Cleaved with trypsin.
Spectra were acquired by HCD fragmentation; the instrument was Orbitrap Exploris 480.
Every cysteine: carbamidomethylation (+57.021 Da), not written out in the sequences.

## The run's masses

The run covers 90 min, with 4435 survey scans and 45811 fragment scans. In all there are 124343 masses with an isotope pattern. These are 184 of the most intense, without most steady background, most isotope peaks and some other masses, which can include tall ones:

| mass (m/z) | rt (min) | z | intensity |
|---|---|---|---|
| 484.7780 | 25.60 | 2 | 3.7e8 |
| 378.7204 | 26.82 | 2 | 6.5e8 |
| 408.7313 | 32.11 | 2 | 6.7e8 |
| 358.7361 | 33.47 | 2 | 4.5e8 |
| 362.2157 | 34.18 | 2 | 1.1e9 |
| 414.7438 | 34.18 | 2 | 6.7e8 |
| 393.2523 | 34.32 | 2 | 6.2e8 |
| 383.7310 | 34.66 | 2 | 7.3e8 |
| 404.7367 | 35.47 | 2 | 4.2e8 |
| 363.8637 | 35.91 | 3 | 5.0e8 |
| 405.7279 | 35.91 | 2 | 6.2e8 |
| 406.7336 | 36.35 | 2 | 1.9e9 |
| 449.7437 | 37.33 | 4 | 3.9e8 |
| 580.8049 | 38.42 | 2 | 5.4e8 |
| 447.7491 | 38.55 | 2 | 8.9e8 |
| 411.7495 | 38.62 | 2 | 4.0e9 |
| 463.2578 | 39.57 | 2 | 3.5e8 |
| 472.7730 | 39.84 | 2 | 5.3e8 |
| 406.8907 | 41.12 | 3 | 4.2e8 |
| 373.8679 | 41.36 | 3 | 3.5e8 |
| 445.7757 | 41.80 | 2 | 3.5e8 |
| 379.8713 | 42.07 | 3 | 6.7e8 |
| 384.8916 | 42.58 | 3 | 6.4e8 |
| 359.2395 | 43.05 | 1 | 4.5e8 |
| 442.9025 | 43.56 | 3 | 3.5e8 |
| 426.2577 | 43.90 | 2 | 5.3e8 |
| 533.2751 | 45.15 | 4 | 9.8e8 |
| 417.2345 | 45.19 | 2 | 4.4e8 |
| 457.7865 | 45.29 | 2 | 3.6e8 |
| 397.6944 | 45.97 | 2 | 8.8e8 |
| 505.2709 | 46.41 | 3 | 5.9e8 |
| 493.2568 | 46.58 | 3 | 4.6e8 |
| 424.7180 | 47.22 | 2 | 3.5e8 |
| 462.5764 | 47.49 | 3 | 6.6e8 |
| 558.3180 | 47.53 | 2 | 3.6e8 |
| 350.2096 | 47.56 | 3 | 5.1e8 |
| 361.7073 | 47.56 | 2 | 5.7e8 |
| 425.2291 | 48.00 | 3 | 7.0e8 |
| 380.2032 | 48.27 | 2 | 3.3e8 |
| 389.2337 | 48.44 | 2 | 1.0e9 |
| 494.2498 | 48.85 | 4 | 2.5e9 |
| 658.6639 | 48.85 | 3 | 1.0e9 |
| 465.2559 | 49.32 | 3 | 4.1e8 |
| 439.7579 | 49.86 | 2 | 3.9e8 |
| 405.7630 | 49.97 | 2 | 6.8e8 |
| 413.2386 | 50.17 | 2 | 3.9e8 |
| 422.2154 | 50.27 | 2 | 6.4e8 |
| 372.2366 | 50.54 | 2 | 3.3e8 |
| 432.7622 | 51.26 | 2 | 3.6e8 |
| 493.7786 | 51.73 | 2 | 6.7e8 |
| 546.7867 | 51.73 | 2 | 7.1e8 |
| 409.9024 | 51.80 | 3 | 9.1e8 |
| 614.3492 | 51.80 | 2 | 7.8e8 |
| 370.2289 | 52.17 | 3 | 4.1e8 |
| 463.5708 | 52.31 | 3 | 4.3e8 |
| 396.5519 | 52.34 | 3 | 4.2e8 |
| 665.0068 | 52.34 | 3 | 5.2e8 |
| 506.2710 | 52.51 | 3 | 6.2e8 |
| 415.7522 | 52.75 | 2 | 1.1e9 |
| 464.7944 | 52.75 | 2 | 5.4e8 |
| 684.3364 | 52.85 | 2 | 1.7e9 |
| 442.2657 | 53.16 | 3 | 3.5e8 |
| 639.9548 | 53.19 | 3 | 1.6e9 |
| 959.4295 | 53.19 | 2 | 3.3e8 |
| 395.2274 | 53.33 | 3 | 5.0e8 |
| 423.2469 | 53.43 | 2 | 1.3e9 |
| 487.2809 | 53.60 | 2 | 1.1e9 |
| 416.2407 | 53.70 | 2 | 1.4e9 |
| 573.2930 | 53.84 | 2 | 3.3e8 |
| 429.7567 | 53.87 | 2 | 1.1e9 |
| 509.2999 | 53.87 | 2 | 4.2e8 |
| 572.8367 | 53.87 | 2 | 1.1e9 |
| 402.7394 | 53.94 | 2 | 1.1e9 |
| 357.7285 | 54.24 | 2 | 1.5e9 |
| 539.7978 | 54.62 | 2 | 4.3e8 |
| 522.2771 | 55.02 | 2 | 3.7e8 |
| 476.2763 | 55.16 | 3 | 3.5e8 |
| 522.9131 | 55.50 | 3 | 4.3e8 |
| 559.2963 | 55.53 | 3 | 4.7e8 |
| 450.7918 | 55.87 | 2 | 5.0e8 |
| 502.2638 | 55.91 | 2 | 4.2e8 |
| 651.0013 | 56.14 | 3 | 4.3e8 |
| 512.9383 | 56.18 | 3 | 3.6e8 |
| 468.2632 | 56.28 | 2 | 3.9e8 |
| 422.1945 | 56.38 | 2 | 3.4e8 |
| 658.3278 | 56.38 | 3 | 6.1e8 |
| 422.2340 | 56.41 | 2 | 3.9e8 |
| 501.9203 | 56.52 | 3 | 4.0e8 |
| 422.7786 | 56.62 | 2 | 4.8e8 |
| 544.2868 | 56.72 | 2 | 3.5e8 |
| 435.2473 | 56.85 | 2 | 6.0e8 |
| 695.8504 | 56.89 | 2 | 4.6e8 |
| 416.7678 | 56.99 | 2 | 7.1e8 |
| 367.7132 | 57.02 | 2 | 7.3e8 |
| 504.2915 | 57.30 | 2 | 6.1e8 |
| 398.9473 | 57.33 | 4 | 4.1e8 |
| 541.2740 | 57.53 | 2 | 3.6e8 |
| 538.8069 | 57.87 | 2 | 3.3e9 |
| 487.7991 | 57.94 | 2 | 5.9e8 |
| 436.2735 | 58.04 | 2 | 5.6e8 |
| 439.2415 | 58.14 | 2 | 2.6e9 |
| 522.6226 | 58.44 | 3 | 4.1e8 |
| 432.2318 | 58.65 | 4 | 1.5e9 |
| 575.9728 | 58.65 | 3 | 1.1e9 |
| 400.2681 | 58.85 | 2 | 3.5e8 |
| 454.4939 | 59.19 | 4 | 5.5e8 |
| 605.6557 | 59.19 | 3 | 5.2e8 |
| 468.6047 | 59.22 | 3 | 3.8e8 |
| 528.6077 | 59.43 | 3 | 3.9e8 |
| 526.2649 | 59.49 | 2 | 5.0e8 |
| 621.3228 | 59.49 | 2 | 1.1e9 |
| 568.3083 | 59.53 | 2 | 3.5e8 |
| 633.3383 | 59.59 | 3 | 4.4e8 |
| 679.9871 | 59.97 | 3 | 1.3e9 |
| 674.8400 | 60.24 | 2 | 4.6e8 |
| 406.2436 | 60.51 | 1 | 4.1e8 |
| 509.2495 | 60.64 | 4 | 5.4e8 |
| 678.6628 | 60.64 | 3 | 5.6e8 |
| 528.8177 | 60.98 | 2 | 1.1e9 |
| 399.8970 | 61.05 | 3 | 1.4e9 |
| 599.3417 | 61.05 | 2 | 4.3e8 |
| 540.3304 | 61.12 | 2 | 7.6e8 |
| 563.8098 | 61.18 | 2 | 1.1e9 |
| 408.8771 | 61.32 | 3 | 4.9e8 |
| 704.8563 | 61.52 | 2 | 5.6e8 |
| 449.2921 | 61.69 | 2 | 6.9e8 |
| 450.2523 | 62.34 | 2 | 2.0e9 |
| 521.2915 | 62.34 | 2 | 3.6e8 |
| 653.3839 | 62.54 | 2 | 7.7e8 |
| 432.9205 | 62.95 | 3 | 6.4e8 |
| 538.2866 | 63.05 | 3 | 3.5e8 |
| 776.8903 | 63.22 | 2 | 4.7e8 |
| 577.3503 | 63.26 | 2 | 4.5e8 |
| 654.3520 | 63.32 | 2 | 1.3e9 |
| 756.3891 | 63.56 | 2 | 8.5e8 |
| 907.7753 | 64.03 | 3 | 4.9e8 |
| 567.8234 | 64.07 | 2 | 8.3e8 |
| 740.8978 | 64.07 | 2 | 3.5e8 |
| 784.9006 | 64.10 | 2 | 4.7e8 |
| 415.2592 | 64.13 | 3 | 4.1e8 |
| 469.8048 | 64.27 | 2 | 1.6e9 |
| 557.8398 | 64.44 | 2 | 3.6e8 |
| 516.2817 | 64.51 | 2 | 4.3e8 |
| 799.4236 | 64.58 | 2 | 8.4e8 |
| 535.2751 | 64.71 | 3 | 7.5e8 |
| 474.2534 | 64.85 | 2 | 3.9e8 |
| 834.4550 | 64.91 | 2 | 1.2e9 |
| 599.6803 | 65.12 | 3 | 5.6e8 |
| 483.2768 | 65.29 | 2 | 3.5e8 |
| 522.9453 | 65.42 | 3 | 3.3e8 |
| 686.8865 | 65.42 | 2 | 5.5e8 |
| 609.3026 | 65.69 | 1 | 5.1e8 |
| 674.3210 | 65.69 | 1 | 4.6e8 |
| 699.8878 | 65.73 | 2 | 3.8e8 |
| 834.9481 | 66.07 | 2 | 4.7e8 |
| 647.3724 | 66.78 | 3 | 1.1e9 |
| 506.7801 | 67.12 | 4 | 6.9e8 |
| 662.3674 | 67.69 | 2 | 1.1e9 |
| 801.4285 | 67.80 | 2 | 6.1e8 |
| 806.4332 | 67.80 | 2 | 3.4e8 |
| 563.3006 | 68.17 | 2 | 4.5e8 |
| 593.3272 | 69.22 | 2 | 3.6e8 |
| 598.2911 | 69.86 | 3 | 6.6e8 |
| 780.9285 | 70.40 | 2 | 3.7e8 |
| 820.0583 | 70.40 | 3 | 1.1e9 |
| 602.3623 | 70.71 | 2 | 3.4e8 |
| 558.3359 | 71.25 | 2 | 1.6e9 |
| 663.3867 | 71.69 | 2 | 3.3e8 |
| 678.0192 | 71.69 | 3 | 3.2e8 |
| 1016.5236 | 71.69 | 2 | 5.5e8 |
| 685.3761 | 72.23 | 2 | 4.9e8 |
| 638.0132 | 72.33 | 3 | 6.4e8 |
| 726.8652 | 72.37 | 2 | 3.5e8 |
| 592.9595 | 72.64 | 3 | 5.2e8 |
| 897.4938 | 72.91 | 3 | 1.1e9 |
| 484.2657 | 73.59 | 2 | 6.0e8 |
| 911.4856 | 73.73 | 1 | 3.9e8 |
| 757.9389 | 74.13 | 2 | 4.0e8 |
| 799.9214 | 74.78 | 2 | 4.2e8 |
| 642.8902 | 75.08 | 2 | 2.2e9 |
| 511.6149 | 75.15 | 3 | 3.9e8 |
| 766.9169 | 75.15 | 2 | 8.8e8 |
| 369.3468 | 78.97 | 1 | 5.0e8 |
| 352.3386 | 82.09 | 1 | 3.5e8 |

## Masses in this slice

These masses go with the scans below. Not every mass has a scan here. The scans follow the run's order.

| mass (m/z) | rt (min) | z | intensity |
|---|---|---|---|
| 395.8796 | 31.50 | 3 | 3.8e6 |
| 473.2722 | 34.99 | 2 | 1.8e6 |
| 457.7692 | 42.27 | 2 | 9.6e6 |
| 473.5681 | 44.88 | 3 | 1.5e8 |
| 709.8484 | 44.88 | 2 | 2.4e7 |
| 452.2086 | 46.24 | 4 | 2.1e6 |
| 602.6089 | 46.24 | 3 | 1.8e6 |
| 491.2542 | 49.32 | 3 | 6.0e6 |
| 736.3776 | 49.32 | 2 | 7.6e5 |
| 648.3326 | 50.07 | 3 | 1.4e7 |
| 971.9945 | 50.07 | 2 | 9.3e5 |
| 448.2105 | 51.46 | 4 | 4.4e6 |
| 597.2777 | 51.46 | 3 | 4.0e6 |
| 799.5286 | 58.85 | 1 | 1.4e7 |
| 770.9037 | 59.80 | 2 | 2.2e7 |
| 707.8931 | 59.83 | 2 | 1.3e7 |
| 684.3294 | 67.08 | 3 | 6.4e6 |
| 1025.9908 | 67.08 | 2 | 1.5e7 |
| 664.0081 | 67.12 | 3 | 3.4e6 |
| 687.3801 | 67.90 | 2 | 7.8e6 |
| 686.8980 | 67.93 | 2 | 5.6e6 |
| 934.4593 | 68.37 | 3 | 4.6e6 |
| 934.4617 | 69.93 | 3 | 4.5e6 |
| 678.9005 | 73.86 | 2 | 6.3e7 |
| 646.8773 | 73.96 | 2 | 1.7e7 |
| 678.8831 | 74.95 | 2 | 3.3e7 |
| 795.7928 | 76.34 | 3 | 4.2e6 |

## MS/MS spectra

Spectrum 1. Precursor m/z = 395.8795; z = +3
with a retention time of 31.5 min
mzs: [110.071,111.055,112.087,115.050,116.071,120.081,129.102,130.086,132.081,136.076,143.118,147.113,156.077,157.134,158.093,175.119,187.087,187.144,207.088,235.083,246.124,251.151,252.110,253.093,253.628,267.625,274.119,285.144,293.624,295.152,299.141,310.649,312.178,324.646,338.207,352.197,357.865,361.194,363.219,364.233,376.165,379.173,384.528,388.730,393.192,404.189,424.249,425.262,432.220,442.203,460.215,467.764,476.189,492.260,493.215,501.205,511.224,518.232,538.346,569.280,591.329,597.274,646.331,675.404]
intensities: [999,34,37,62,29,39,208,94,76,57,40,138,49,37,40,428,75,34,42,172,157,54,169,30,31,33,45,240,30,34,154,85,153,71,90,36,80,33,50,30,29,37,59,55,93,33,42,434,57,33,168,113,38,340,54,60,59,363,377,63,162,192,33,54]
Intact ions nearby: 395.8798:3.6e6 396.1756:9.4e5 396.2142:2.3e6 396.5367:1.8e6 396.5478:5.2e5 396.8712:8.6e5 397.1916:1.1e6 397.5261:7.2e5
Ranked matches:
1. NHSATHLLHR - 99%
Peak labels: y1 +R (175.119); y2 +H (312.178); y3 +L (425.262); y4 +L (538.346); y5 +H (675.404); y5^2 (338.207); y6^2 +T (388.730); y7^2 +A (424.249); y8^2 +S (467.764); y9^3 +H (357.865); b2 +NH (252.110); b5 +SAT (511.224); b6^2 +H (324.646); y1-NH3 (158.093); y2-NH3 (295.152); b2-NH3 (235.083); b5-H2O (493.215); HL internal (251.151); THL internal (352.197); HLL internal (364.233); immonium H (110.071); immonium R-NH3 (112.087)

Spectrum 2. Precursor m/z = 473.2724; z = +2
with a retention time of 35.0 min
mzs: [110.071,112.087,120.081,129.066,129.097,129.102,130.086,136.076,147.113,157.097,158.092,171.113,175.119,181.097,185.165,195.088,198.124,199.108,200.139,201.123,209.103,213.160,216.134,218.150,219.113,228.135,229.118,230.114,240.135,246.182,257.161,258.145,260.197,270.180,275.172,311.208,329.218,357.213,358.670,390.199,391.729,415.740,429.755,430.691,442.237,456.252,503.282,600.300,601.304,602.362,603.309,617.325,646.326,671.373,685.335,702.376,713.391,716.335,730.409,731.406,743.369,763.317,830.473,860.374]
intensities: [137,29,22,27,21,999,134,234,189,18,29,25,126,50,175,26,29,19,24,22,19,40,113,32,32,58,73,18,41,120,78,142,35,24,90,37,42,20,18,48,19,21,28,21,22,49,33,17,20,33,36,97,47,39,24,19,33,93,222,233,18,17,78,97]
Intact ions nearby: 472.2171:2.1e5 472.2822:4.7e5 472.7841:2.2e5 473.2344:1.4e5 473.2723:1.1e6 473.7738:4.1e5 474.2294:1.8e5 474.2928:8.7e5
Ranked matches:
1. SKLNLDQK - 99%
Peak labels: y1 +K (147.113); y2 +Q (275.172); y3 +D (390.199); y4 +L (503.282); y5 +N (617.325); y6 +L (730.409); y7^2 +K (429.755); b2 +SK (216.134); b3 +L (329.218); b6 +NLD (671.373); y1-H2O (129.102); y1-NH3 (130.086); y2-H2O (257.161); y2-NH3 (258.145); y5-NH3 (600.300); b2-H2O (198.124); b2-NH3 (199.108); b3-H2O (311.208)

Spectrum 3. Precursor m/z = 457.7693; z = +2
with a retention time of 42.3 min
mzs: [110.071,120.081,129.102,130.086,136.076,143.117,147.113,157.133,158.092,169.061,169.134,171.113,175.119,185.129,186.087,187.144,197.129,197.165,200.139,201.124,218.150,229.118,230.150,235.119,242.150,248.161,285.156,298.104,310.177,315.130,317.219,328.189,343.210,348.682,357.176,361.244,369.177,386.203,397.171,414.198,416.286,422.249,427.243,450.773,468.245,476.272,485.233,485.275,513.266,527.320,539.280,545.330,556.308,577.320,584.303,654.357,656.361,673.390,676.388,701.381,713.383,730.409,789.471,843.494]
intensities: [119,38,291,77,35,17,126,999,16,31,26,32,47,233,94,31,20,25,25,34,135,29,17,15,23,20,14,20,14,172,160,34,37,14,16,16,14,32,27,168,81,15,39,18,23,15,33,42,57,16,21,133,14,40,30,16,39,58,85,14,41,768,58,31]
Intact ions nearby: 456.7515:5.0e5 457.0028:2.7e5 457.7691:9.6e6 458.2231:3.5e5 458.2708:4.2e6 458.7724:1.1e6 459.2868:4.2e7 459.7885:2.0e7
Ranked matches:
1. ALGQEVVAK - 99%
Peak labels: y1 +K (147.113); y2 +A (218.150); y3 +V (317.219); y4 +V (416.286); y5 +E (545.330); y6 +Q (673.390); y7 +G (730.409); y8 +L (843.494); y8^2 (422.249); b2 +AL (185.129); b3 +G (242.150); y1-H2O (129.102); y1-NH3 (130.086); y2-H2O (200.139); y2-NH3 (201.124); y5-H2O (527.320); y6-NH3 (656.361); y6-H2O^2 (328.189); y7-NH3 (713.383); a2 (157.133); LG-CO internal (143.117); GQ-CO internal (158.092); LG internal (171.113); GQ internal (186.087); EV internal (229.118); GQE internal (315.130); QEV internal (357.176); GQEV internal (414.198)

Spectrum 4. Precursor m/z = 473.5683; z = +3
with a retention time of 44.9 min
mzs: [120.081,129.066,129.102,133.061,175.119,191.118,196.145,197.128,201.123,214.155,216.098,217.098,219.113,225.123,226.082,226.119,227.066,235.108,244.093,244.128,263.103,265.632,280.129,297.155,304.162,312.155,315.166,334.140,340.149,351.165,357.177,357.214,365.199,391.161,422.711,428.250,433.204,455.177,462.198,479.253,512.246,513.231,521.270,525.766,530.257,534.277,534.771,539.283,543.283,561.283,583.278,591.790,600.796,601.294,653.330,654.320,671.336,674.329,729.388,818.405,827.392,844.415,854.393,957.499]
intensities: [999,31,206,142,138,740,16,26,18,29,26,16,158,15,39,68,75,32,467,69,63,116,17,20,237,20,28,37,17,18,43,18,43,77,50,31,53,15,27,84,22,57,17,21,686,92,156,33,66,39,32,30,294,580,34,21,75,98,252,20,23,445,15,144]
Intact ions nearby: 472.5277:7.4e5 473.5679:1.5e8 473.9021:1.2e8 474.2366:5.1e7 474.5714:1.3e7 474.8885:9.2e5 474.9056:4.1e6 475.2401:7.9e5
Ranked matches:
1. AFDQIDKAPEER - 99%
Peak labels: y1 +R (175.119); y2 +E (304.162); y3 +E (433.204); y4 +P (530.257); y4^2 (265.632); y5 +A (601.294); y6 +K (729.388); y6^2 (365.199); y7 +D (844.415); y7^2 (422.711); y8 +I (957.499); y8^2 (479.253); y9^2 +Q (543.283); y10^2 +D (600.796); y11^2 +F (674.329); b2 +AF (219.113); b3 +D (334.140); b4 +Q (462.198); b7 +IDK (818.405); y4-H2O (512.246); y4-NH3 (513.231); y5-H2O (583.278); y7-NH3 (827.392); y9-H2O^2 (534.277); y9-NH3^2 (534.771); y10-H2O^2 (591.790); a2 (191.118); DQ-CO internal (216.098); FD-CO internal (235.108); DQ internal (244.093); DK internal (244.128); FD internal (263.103); DKA internal (315.166); DQI internal (357.177); IDK internal (357.214); FDQ internal (391.161); IDKA internal (428.250); immonium F (120.081)

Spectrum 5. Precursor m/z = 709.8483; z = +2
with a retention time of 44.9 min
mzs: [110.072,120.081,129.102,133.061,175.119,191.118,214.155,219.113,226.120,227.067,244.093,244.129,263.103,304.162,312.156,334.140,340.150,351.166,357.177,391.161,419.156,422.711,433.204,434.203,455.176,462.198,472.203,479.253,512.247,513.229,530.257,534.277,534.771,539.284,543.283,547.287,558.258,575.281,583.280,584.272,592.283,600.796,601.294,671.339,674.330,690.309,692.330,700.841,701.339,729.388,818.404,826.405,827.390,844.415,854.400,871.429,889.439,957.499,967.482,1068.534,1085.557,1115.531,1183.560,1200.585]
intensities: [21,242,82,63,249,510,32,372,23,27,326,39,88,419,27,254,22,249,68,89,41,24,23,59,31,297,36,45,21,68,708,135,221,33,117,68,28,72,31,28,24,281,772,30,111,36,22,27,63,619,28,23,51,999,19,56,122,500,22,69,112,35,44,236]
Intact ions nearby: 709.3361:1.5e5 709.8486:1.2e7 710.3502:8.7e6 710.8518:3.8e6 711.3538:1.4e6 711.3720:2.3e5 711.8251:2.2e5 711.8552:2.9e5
The same neutral mass as scan 4, in a different charge state and at about the same time. Shared peaks include scan 4's y6, y7, y7^2, y8, y8^2, y9^2, y10^2 and y11^2.
Ranked matches:
1. AFDQIDKAPEER - 99%
Peak labels: y1 +R (175.119); y2 +E (304.162); y3 +E (433.204); y4 +P (530.257); y5 +A (601.294); y6 +K (729.388); y7 +D (844.415); y7^2 (422.711); y8 +I (957.499); y8^2 (479.253); y9 +Q (1085.557); y9^2 (543.283); y10 +D (1200.585); y10^2 (600.796); y11^2 +F (674.330); b2 +AF (219.113); b3 +D (334.140); b4 +Q (462.198); b5 +I (575.281); b6 +D (690.309); b7 +K (818.404); b8 +A (889.439); b10 +PE (1115.531); y4-H2O (512.247); y4-NH3 (513.229); y5-H2O (583.280); y5-NH3 (584.272); y7-H2O (826.405); y7-NH3 (827.390); y9-NH3 (1068.534); y9-H2O^2 (534.277); y9-NH3^2 (534.771); y10-NH3 (1183.560); y10-NH3^2 (592.283); b5-NH3 (558.258); b8-H2O (871.429); a2 (191.118); a4 (434.203); a5 (547.287); p-H2O^2 (700.841); p-NH3^2 (701.339); DQ internal (244.093); DK internal (244.129); FD internal (263.103); DQI internal (357.177); FDQ internal (391.161); DQID internal (472.203); immonium F (120.081)

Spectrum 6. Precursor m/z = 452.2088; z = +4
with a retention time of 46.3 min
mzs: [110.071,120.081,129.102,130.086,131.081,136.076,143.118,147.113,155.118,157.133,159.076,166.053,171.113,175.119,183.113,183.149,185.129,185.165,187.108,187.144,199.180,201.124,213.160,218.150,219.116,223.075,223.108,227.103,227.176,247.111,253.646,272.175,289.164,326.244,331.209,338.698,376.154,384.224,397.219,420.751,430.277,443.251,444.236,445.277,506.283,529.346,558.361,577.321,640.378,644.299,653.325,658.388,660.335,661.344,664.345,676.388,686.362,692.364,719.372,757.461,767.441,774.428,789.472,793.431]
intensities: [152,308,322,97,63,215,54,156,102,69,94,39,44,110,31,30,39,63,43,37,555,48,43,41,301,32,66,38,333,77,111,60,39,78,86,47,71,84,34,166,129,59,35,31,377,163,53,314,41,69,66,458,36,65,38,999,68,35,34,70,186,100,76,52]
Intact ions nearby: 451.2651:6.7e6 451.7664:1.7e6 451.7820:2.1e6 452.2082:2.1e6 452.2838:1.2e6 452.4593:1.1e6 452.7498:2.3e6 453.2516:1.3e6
Ranked matches: no reliable match

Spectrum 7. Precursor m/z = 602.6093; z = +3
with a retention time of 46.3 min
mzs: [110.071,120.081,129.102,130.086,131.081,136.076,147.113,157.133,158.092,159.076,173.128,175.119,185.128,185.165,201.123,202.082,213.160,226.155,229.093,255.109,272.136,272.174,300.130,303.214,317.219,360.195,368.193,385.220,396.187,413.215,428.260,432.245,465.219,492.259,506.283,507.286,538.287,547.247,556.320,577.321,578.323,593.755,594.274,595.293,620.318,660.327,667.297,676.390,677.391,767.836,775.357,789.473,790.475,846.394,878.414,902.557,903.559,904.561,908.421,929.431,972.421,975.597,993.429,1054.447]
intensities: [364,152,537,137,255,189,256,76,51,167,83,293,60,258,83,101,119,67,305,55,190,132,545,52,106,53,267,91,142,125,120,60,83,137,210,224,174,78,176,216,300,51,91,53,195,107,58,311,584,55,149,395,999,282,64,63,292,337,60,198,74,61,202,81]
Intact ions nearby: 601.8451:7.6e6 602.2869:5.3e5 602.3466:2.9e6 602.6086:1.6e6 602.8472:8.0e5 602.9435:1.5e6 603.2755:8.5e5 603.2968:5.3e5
Ranked matches:
1. SALSNFDVEM[Oxidation]THSSHK - 90%
Peak labels: y1 +K (147.113); y5 (595.293); y8 +EM[Oxidation]T (972.421); y10^2 +DV (593.755); y11^2 +F (667.297); y13^2 +SN (767.836); b2 +SA (159.076); y1-H2O (129.102); y1-NH3 (130.086); y8-CH4SO (908.421); a2 (131.081); immonium H (110.071); immonium F (120.081)

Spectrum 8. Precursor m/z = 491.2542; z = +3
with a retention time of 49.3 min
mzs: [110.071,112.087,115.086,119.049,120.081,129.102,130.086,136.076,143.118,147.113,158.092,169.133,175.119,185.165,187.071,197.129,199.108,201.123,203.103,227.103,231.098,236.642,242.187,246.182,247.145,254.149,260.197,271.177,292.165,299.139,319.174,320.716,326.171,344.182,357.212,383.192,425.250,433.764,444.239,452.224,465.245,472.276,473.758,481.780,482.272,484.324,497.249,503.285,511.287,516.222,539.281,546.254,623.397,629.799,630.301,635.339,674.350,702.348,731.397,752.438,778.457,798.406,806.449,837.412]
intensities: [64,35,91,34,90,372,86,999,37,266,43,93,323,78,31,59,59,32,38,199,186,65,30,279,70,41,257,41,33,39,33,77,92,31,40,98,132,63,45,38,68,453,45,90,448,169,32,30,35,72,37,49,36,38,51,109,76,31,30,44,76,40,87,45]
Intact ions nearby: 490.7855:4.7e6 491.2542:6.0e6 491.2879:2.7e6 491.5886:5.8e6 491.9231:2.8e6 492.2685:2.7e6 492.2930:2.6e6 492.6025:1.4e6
Ranked matches:
1. YKPVGEYYPEVK - 99%
Peak labels: y1 +K (147.113); y2 +V (246.182); y4 +PE (472.276); y4^2 (236.642); y5 +Y (635.339); y6 +Y (798.406); b2 +YK (292.165); b6 (674.350); b7 +Y (837.412); y1-H2O (129.102); y1-NH3 (130.086); y3-H2O (357.212); PVG internal (254.149); PEV internal (326.171); PVGE internal (383.192); PVGEY internal (546.254); immonium Y (136.076)

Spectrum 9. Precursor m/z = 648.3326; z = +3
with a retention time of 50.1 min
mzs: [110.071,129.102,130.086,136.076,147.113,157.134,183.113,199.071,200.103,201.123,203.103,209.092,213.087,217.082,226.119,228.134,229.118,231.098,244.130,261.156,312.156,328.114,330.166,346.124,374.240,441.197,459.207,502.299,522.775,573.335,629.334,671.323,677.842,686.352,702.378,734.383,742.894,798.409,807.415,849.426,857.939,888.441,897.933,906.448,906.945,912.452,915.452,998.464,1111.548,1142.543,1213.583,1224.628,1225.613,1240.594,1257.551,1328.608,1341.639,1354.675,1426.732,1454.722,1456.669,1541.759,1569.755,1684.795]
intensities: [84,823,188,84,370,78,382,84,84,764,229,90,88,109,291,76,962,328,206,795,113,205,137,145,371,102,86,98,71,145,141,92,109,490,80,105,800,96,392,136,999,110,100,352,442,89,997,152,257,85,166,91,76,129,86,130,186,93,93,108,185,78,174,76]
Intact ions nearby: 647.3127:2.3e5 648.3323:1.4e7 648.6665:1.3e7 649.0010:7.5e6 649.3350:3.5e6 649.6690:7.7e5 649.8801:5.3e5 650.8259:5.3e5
Ranked matches:
1. IDTELNNVRGEEAQLNK - 99%
Peak labels: y1 +K (147.113); y2 +N (261.156); y3 +L (374.240); y4 +Q (502.299); y5 +A (573.335); y6 +E (702.378); y8 +GE (888.441); y9^2 +R (522.775); y11^2 +NV (629.334); y12^2 +N (686.352); y13^2 +L (742.894); y14^2 +E (807.415); y15^2 +T (857.939); y16^2 +D (915.452); b2 +ID (229.118); b3 +T (330.166); b4 +E (459.207); b14 (1569.755); y1-H2O (129.102); y1-NH3 (130.086); y2-NH3 (244.130); y12-NH3 (1354.675); y12-NH3^2 (677.842); y13-NH3^2 (734.383); y14-H2O^2 (798.409); y15-NH3^2 (849.426); y16-H2O^2 (906.448); y16-NH3^2 (906.945); b3-H2O (312.156); b4-H2O (441.197); a2 (201.123); a14 (1541.759); DT-H2O internal (199.071); AQ internal (200.103); TE-CO internal (203.103); TE-H2O internal (213.087); DT internal (217.082); LN internal (228.134); TE internal (231.098); DTE-H2O internal (328.114); DTE internal (346.124)

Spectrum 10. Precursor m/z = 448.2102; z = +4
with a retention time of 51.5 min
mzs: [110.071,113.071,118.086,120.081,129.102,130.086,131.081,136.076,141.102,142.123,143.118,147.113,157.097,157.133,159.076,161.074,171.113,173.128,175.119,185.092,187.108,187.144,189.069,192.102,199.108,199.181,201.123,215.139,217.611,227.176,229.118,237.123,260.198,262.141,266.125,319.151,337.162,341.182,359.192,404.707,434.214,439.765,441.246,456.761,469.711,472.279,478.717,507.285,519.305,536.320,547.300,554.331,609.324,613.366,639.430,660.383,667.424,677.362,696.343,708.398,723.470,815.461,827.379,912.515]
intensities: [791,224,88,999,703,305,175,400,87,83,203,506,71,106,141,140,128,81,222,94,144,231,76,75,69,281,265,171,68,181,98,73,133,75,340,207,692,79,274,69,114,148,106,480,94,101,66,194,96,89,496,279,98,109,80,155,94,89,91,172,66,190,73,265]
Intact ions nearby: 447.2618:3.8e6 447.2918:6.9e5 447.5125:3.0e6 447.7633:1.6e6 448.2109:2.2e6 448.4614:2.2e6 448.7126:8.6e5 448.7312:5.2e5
Ranked matches:
1. SALSNFDVEMTHSSHK - 90%
Peak labels: y1 +K (147.113); y6 (696.343); y7 +M (827.379); y8^2 +E (478.717); b2 +SA (159.076); b4 +LS (359.192); y1-H2O (129.102); y1-NH3 (130.086); y8-H2O^2 (469.711); b4-H2O (341.182); a2 (131.081); immonium H (110.071); immonium F (120.081)

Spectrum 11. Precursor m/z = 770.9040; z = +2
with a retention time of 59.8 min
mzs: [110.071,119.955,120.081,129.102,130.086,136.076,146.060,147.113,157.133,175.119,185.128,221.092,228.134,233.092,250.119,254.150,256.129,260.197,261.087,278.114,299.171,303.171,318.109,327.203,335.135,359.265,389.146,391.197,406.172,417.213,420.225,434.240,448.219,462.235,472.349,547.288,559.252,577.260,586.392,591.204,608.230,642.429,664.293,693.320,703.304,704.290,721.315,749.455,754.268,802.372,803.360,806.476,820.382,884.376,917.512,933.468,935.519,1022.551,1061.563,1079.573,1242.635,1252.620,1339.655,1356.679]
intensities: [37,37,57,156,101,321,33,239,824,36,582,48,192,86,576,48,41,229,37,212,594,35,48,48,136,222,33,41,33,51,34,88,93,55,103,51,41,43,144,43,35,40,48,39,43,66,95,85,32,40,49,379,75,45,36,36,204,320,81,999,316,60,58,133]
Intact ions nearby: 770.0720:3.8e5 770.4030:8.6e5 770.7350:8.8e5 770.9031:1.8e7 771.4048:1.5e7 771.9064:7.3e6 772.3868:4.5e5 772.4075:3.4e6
Ranked matches:
1. ALNYGSEGYNIVLK - 99%
Peak labels: y1 +K (147.113); y2 +L (260.197); y3 +V (359.265); y4 +I (472.349); y5 +N (586.392); y6 +Y (749.455); y7 +G (806.476); y8 +E (935.519); y9 +S (1022.551); y10 +G (1079.573); y11 +Y (1242.635); y12 +N (1356.679); b2 +AL (185.128); b3 +N (299.171); b4 +Y (462.235); y1-H2O (129.102); y1-NH3 (130.086); y8-H2O (917.512); y10-H2O (1061.563); y12-NH3 (1339.655); a2 (157.133); a4 (434.240); YG internal (221.092); LN internal (228.134); NY-CO internal (250.119); NY internal (278.114); NIV internal (327.203); NYG internal (335.135); LNY internal (391.197); LNYG internal (448.219); immonium Y (136.076)

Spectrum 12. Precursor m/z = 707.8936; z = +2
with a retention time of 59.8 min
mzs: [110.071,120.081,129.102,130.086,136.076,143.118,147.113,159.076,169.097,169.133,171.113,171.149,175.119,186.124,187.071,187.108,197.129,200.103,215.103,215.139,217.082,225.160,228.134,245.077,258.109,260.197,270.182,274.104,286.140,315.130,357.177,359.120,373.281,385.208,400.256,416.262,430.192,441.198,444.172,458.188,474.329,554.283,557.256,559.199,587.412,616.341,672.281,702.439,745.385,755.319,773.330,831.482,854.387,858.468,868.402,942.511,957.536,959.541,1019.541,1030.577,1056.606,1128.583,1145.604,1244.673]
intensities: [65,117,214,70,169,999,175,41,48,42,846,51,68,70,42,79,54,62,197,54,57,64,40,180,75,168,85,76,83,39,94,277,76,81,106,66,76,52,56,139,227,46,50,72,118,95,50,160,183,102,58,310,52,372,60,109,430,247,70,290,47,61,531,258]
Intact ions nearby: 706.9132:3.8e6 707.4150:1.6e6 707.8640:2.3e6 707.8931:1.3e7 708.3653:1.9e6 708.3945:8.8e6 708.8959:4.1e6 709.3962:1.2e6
Ranked matches: no peptide assigned

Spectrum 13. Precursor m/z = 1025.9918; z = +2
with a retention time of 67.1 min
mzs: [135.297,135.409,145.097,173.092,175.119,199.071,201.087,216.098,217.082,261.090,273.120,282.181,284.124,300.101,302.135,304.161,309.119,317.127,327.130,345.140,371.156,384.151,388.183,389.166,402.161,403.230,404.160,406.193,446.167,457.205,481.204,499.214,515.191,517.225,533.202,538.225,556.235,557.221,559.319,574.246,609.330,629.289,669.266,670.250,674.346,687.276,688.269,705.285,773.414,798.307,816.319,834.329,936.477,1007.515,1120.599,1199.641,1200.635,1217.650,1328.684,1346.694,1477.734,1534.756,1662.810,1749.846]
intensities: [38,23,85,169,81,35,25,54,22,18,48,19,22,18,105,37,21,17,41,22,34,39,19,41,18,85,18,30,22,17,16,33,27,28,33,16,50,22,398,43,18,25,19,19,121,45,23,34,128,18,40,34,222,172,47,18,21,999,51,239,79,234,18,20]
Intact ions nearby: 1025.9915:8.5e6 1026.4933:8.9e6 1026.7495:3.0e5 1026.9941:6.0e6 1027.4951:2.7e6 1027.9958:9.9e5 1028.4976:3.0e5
Ranked matches:
1. TAESQGMEPLAYVDGVVER - 99%
Peak labels: y1 +R (175.119); y2 +E (304.161); y3 +V (403.230); y5 +GV (559.319); y6 +D (674.346); y7 +V (773.414); y8 +Y (936.477); y9 +A (1007.515); y10 +L (1120.599); y11 +P (1217.650); y11^2 (609.330); y12 +E (1346.694); y13 +M (1477.734); y14 +G (1534.756); y15 +Q (1662.810); y16 +S (1749.846); b2 +TA (173.092); b3 +E (302.135); b4 +S (389.166); b5 +Q (517.225); b6 +G (574.246); b7 +M (705.285); b8 +E (834.329); y11-H2O (1199.641); y11-NH3 (1200.635); y12-H2O (1328.684); b3-H2O (284.124); b4-H2O (371.156); b5-H2O (499.214); b6-H2O (556.235); b6-NH3 (557.221); b7-H2O (687.276); b8-H2O (816.319); a2 (145.097); ES-H2O internal (199.071); AE internal (201.087); SQ internal (216.098); ES internal (217.082); ME internal (261.090); SQG internal (273.120); PLA internal (282.181); QGM internal (317.127); ESQ-H2O internal (327.130); ESQ internal (345.140); ESQG internal (402.161); SQGM internal (404.160); QGME internal (446.167)

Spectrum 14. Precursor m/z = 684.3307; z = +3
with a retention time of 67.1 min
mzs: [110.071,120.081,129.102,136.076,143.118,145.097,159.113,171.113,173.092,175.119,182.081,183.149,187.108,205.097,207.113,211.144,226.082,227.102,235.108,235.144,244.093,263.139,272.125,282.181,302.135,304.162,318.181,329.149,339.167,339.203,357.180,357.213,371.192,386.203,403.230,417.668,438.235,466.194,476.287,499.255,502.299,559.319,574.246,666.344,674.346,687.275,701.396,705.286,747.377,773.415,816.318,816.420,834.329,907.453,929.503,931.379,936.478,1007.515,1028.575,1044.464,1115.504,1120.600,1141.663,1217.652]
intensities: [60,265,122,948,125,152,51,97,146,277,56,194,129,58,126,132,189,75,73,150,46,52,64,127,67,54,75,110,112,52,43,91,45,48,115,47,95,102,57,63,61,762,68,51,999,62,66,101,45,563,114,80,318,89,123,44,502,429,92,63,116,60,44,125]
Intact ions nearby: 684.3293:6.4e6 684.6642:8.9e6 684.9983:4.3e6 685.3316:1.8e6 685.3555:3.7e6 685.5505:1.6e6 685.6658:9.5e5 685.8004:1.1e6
Same neutral mass as scan 13, in a different charge state and at about the same time. Recurring here: that scan's y3, y5, y6, y7, y8, y9, y10 and y11.
Ranked matches:
1. TAESQGMEPLAYVDGVVER - 99%
Peak labels: y1 +R (175.119); y2 +E (304.162); y3 +V (403.230); y4 +V (502.299); y5 +G (559.319); y6 +D (674.346); y7 +V (773.415); y8 +Y (936.478); y9 +A (1007.515); y10 +L (1120.600); y11 +P (1217.652); b2 +TA (173.092); b3 +E (302.135); b6 +SQG (574.246); b7 +M (705.286); b8 +E (834.329); b9 +P (931.379); b10 +L (1044.464); b11 +A (1115.504); y3-NH3 (386.203); b7-H2O (687.275); b8-H2O (816.318); a2 (145.097); PL-CO internal (183.149); AY-CO internal (207.113); PL internal (211.144); EP internal (227.102); AY internal (235.108); YV-CO internal (235.144); YV internal (263.139); VDG internal (272.125); PLA internal (282.181); VDGV internal (371.192); immonium Y (136.076)

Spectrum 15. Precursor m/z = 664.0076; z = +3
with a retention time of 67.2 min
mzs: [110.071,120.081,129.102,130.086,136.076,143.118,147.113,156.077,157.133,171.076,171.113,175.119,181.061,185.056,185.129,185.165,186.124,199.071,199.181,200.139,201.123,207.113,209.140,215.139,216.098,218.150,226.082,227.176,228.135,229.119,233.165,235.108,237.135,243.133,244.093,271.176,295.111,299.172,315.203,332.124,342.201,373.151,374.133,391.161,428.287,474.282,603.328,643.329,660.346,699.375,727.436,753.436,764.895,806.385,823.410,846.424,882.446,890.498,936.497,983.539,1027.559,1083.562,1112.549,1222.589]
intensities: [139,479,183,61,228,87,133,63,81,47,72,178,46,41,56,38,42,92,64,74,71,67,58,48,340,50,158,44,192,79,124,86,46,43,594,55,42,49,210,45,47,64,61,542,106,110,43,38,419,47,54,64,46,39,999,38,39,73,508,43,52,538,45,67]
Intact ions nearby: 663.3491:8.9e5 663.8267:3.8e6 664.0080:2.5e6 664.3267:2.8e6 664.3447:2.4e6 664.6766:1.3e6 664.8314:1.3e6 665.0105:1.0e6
Ranked matches:
1. GGIAYMLEQHYALDLPAK - 99%
Peak labels: y1 +K (147.113); y2 +A (218.150); y3 +P (315.203); y4 +L (428.287); y7 +ALD (727.436); y8 +Y (890.498); y9 +H (1027.559); y12^2 +LEQ (699.375); y13^2 +M (764.895); y14^2 +Y (846.424); b3 +GGI (228.135); b4 +A (299.172); y1-H2O (129.102); y1-NH3 (130.086); y2-NH3 (201.123); a3 (200.139); a4 (271.176); immonium H (110.071); immonium Y (136.076)
Probable second peptide in the scan: NEFIYGEWLR (2+, m/z 663.83): y1 (175.119); b2 (244.093); b3 (391.161); y3 (474.282); y4 (603.328); y5 (660.346); y6 (823.410); y7 (936.497); y8 (1083.562)

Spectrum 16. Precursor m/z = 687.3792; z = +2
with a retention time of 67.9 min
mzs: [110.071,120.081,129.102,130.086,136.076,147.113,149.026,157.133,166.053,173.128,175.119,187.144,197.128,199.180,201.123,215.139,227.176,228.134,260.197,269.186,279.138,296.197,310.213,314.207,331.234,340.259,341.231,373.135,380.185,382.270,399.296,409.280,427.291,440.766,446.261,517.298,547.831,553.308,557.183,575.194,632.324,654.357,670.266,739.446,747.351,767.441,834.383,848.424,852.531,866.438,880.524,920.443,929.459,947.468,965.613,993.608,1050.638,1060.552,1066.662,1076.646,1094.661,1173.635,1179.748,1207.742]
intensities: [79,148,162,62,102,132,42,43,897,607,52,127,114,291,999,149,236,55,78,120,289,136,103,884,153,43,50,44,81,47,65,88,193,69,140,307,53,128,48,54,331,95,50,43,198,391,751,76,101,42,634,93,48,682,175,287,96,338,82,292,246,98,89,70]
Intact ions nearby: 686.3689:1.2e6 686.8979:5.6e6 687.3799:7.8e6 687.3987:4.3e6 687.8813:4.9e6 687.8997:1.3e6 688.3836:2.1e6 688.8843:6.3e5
Ranked matches:
1. SLLLLSDN[Deamidated]ADALK - 99%
Peak labels: y1 +K (147.113); y2 +L (260.197); y3 +A (331.234); y4 +D (446.261); y5 +A (517.298); y6 +N[Deamidated] (632.324); y7 +D (747.351); y8 +S (834.383); y9 +L (947.468); y10 +L (1060.552); y11 +L (1173.635); b2 +SL (201.123); b3 +L (314.207); b4 +L (427.291); y1-H2O (129.102); y1-NH3 (130.086); y9-H2O (929.459); b3-H2O (296.197); b4-H2O (409.280); a2 (173.128); a4 (399.296); LL-CO internal (199.180); LL internal (227.176); LLL internal (340.259); N[Deamidated]ADA internal (373.135)

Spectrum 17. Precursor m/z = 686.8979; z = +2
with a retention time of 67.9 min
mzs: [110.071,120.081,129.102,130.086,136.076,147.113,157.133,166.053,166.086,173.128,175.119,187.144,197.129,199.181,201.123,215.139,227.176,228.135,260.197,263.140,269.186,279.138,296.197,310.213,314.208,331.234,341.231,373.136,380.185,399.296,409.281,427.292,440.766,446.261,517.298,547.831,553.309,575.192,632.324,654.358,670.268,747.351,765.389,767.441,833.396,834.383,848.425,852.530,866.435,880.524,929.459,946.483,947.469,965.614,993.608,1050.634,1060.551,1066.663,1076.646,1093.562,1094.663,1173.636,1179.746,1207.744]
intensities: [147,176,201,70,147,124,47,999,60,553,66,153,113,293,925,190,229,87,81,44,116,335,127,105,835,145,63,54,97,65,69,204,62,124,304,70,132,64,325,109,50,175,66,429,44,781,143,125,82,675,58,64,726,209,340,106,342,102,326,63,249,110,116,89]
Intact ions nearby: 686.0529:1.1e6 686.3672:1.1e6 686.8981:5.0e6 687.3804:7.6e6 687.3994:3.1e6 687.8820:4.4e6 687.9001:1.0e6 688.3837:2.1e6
Ranked matches:
1. AIRPDTILITIM[Oxidation] - 99%
Peak labels: y1 +M[Oxidation] (166.053); y2 +I (279.138); y3 +T (380.185); b3 +AIR (341.231); b5 +PD (553.309); b6 +T (654.358); b7 +I (767.441); b8 +L (880.524); b8^2 (440.766); b9 +I (993.608); b10 +T (1094.663); b10^2 (547.831); b11 +I (1207.744); y2-CH4SO (215.139); b10-H2O (1076.646); a2 (157.133); a8 (852.530); a9 (965.614); a10 (1066.663); a11 (1179.746)

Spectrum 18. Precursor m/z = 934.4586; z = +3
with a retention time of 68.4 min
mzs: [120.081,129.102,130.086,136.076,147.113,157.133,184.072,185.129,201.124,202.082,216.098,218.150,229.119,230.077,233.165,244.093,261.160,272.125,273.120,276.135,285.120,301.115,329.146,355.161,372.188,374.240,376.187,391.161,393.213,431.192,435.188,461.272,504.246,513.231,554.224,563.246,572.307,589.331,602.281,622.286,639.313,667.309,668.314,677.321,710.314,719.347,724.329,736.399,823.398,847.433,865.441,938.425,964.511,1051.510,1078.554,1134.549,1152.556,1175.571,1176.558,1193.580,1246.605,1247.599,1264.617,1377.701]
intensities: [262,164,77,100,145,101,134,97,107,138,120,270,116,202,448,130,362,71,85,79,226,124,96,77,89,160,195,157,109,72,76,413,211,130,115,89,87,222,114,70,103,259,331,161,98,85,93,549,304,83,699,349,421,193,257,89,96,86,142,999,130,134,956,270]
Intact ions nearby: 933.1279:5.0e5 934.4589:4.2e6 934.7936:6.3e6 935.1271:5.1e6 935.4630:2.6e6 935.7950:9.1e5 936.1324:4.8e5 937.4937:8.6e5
Ranked matches:
1. IFDQYGVDITNSALAN[Deamidated]NVEFQSGVAK - 90%
2. IFDQYGVDITNSALANN[Deamidated]VEFQSGVAK - 5%
The doubt is over which residue is modified.
Peak labels for the first candidate: y1 +K (147.113); y2 +A (218.150); y4 +GV (374.240); y5 +S (461.272); y6 +Q (589.331); y7 +F (736.399); y8 +E (865.441); y9 +V (964.511); y10 +N (1078.554); y11 +N[Deamidated] (1193.580); y12 +A (1264.617); y13 +L (1377.701); b2 +IF (261.160); b3 +D (376.187); b4 +Q (504.246); b5 +Y (667.309); b6 +G (724.329); b7 +V (823.398); b8 +D (938.425); b9 +I (1051.510); b10 +T (1152.556); y1-H2O (129.102); y1-NH3 (130.086); y2-NH3 (201.124); y6-NH3 (572.307); y8-H2O (847.433); y11-H2O (1175.571); y11-NH3 (1176.558); y12-H2O (1246.605); y12-NH3 (1247.599); b10-H2O (1134.549); a2 (233.165); a5 (639.313); AL-CO internal (157.133); NS-H2O internal (184.072); AL internal (185.129); NS internal (202.082); TN internal (216.098); DI internal (229.119); N[Deamidated]N internal (230.077); DQ internal (244.093); GVD internal (272.125); NSA internal (273.120); FQ internal (276.135); AN[Deamidated]N internal (301.115); N[Deamidated]NV internal (329.146); QSGV internal (372.188); FDQ internal (391.161); YGVD internal (435.188); FDQY internal (554.224); immonium F (120.081); immonium Y (136.076)

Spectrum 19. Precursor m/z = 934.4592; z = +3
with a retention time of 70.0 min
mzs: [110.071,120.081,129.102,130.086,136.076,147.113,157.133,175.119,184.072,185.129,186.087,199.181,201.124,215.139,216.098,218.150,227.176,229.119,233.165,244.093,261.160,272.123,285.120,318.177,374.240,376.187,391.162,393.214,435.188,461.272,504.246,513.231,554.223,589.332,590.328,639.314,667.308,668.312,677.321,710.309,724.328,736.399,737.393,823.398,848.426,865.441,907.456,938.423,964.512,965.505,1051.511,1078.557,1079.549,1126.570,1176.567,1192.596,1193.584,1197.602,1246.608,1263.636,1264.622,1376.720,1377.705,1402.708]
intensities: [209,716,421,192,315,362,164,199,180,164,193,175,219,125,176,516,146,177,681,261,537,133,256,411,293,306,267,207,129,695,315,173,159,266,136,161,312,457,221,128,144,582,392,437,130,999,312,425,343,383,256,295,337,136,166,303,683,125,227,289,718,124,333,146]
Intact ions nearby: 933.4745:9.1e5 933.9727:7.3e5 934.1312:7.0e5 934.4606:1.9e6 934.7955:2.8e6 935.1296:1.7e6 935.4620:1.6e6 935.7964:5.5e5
The same precursor as scan 18, but 2 min later. The peaks in common include scan 18's y6, y7, y8, y9, y10, y11, y12 and y13.
Ranked matches:
1. IFDQYGVDITNSALAN[Deamidated]NVEFQSGVAK - 70%
2. IFDQYGVDITNSALANN[Deamidated]VEFQSGVAK - 25%
The doubt is over which residue is modified.
Peak labels for the first candidate: y1 +K (147.113); y2 +A (218.150); y4 +GV (374.240); y5 +S (461.272); y6 +Q (589.332); y7 +F (736.399); y8 +E (865.441); y9 +V (964.512); y10 +N (1078.557); y11 +N[Deamidated] (1193.584); y12 +A (1264.622); y13 +L (1377.705); b2 +IF (261.160); b3 +D (376.187); b4 +Q (504.246); b5 +Y (667.308); b6 +G (724.328); b7 +V (823.398); b8 +D (938.423); b9 +I (1051.511); y1-H2O (129.102); y1-NH3 (130.086); y2-NH3 (201.124); y12-H2O (1246.608); a2 (233.165); a5 (639.314); AL-CO internal (157.133); AL internal (185.129); IT internal (215.139); TN internal (216.098); DI internal (229.119); DQ internal (244.093); GVD internal (272.123); FDQ internal (391.162); YGVD internal (435.188); FDQY internal (554.223); immonium F (120.081); immonium Y (136.076)

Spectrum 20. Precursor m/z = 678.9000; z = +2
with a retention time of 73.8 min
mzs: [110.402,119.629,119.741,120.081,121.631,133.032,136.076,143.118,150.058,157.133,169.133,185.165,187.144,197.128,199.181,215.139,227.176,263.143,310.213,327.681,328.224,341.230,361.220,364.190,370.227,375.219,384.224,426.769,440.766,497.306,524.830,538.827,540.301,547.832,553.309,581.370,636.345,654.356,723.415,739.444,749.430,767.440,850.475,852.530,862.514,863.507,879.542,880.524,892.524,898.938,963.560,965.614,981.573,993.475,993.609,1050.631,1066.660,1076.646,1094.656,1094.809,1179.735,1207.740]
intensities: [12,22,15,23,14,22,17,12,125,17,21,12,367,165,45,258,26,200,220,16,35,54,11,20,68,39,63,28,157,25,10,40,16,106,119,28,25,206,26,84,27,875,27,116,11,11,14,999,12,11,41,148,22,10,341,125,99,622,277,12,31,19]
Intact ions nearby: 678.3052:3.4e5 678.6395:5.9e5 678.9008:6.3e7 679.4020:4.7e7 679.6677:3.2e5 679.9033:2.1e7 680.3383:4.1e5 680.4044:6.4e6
Compared with scan 17, the neutral mass is about 16.00 Da lighter. Shared peaks include scan 17's b6, b7, b8, b8^2, b9, b10, b10^2 and b11. Moved by the same mass: scan 17's y1 to 150.058, y2 to 263.143, y3 to 364.190.
Ranked matches:
1. AIRPDTILITIM - 99%
Peak labels: y1 +M (150.058); y2 +I (263.143); y3 +T (364.190); b3 +AIR (341.230); b5 +PD (553.309); b6 +T (654.356); b6^2 (327.681); b7 +I (767.440); b7^2 (384.224); b8 +L (880.524); b8^2 (440.766); b9 +I (993.609); b9^2 (497.306); b10 +T (1094.656); b10^2 (547.832); b11 +I (1207.740); b6-H2O (636.345); b7-H2O (749.430); b7-H2O^2 (375.219); b8-H2O (862.514); b10-H2O (1076.646); b10-H2O^2 (538.827); a2 (157.133); a7 (739.444); a8 (852.530); a9 (965.614); a10 (1066.660); TI-CO internal (187.144); TI-H2O internal (197.128); IL-CO internal (199.181); TI internal (215.139); IL internal (227.176); TIL-H2O internal (310.213); TIL internal (328.224); PDTIL internal (540.301)

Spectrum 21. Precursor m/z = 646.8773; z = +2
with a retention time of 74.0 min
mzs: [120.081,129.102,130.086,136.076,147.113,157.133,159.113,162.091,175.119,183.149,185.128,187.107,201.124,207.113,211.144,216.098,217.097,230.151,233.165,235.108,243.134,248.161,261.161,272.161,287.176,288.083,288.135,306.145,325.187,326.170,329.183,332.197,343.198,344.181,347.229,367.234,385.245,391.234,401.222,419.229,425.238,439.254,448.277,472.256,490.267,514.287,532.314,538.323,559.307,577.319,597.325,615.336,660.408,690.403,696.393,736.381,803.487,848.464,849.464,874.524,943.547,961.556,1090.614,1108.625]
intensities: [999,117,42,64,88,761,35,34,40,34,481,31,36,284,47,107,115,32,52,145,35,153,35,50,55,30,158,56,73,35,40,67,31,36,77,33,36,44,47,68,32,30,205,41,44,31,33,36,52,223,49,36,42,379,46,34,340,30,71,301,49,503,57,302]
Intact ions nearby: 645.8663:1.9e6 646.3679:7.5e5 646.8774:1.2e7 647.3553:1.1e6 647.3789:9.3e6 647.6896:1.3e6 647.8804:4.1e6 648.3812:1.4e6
Ranked matches:
1. ALFSALLETVTK - 99%
Peak labels: y1 +K (147.113); y2 +T (248.161); y3 +V (347.229); y4 +T (448.277); y5 +E (577.319); y6 +L (690.403); y7 +L (803.487); y8 +A (874.524); y9 +S (961.556); y10 +F (1108.625); b2 +AL (185.128); b3 +F (332.197); b4 +S (419.229); b5 +A (490.267); y1-H2O (129.102); y1-NH3 (130.086); y2-H2O (230.151); y5-H2O (559.307); y9-H2O (943.547); y10-H2O (1090.614); b4-H2O (401.222); b5-H2O (472.256); a2 (157.133); a4 (391.234); TV internal (201.124); FS-CO internal (207.113); FS-H2O internal (217.097); LF-CO internal (233.165); FS internal (235.108); LE internal (243.134); LF internal (261.161); SAL internal (272.161); FSA-H2O internal (288.135); FSA internal (306.145); LET-H2O internal (326.170); LET internal (344.181); SALL internal (385.245); immonium F (120.081)

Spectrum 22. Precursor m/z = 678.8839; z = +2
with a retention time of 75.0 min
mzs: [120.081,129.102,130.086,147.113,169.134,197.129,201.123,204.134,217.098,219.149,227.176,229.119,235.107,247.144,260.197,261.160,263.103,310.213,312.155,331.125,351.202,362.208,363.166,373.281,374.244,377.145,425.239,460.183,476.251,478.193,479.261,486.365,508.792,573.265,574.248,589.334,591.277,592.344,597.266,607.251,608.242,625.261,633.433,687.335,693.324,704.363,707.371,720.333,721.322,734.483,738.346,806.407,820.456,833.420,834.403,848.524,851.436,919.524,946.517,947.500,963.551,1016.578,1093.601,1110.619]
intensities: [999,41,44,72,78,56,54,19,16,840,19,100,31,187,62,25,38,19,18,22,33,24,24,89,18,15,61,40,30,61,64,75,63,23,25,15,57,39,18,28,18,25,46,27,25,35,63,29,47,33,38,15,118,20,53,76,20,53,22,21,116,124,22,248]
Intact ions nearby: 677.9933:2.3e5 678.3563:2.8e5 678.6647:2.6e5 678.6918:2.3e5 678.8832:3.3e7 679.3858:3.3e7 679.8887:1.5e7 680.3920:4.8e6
Ranked matches:
1. FVFDNTFLLLK - 99%
Peak labels: y1 +K (147.113); y2 +L (260.197); y3 +L (373.281); y4 +L (486.365); y5 +F (633.433); y6 +T (734.483); y7 +N (848.524); y8 +D (963.551); y9 +F (1110.619); b2 +FV (247.144); y1-H2O (129.102); y1-NH3 (130.086); y8-NH3 (946.517); y9-NH3 (1093.601); a2 (219.149); LL internal (227.176); FD-CO internal (235.107); FL internal (261.160); FD internal (263.103); DNT internal (331.125); TFL internal (362.208); NTF internal (363.166); FLL internal (374.244); FDN internal (377.145); NTFL internal (476.251); FDNT internal (478.193); immonium F (120.081)

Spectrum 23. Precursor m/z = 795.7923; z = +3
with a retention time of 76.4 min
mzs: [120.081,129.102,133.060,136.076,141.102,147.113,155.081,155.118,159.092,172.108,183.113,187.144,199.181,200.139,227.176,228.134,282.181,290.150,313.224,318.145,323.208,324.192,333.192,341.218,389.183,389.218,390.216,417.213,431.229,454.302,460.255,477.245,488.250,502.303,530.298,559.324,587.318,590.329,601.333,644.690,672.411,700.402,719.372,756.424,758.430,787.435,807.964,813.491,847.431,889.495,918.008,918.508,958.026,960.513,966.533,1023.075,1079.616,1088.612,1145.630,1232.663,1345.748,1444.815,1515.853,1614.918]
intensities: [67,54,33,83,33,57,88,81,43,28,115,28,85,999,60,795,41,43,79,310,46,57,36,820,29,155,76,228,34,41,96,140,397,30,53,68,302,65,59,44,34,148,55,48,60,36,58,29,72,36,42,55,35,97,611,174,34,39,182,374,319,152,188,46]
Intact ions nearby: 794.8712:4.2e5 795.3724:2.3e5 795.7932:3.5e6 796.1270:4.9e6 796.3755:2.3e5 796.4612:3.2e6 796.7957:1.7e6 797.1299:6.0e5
Ranked matches:
1. NLIIPGYVAVISGKLQEISGWK - 99%
Peak labels: y1 +K (147.113); y2 +W (333.192); y3 +G (390.216); y4 +S (477.245); y5 +I (590.329); y6 +E (719.372); y7 +Q (847.431); y8 +L (960.513); y9 +K (1088.612); y10 +G (1145.630); y11 +S (1232.663); y12 +I (1345.748); y13 +V (1444.815); y14 +A (1515.853); y14^2 (758.430); y15 +V (1614.918); y15^2 (807.964); y16^2 +Y (889.495); y17^2 +G (918.008); y18^2 +P (966.533); y19^2 +I (1023.075); y20^2 +I (1079.616); b2 +NL (228.134); b3 +I (341.218); b4 +I (454.302); y1-H2O (129.102); y18-NH3^2 (958.026); b3-H2O (323.208); b3-NH3 (324.192); a2 (200.139); a3 (313.224); PG internal (155.081); LI-CO internal (199.181); LI internal (227.176); PGY internal (318.145); PGYV internal (417.213); IPGY internal (431.229); PGYVA internal (488.250); PGYVAV internal (587.318); immonium Y (136.076); immonium W (159.092); y17^2 iso1 (918.508)

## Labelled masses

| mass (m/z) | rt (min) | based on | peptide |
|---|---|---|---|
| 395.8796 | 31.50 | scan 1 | NHSATHLLHR |
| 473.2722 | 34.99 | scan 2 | SKLNLDQK |
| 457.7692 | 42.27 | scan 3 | ALGQEVVAK |
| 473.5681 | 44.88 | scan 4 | AFDQIDKAPEER |
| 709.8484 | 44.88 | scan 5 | AFDQIDKAPEER |
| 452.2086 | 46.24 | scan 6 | unlabelled |
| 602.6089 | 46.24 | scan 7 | SALSNFDVEM[Oxidation]THSSHK |
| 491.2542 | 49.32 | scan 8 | YKPVGEYYPEVK |
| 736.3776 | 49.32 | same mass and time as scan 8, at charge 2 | YKPVGEYYPEVK |
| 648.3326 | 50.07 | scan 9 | IDTELNNVRGEEAQLNK |
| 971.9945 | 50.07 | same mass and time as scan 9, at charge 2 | IDTELNNVRGEEAQLNK |
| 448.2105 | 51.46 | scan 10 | SALSNFDVEMTHSSHK |
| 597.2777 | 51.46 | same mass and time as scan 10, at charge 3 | SALSNFDVEMTHSSHK |
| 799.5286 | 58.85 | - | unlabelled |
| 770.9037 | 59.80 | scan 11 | ALNYGSEGYNIVLK |
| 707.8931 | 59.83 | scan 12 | unlabelled |
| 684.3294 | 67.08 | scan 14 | TAESQGMEPLAYVDGVVER |
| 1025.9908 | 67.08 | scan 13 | TAESQGMEPLAYVDGVVER |
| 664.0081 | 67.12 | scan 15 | GGIAYMLEQHYALDLPAK |
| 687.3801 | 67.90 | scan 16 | SLLLLSDN[Deamidated]ADALK |
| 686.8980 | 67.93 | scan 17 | AIRPDTILITIM[Oxidation] |
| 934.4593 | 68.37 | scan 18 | IFDQYGVDITNSALAN[Deamidated]NVEFQSGVAK (site uncertain) |
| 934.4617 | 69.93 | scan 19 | IFDQYGVDITNSALAN[Deamidated]NVEFQSGVAK (site uncertain) |
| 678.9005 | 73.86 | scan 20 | AIRPDTILITIM |
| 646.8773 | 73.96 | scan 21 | ALFSALLETVTK |
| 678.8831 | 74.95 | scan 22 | FVFDNTFLLLK |
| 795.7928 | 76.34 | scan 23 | NLIIPGYVAVISGKLQEISGWK |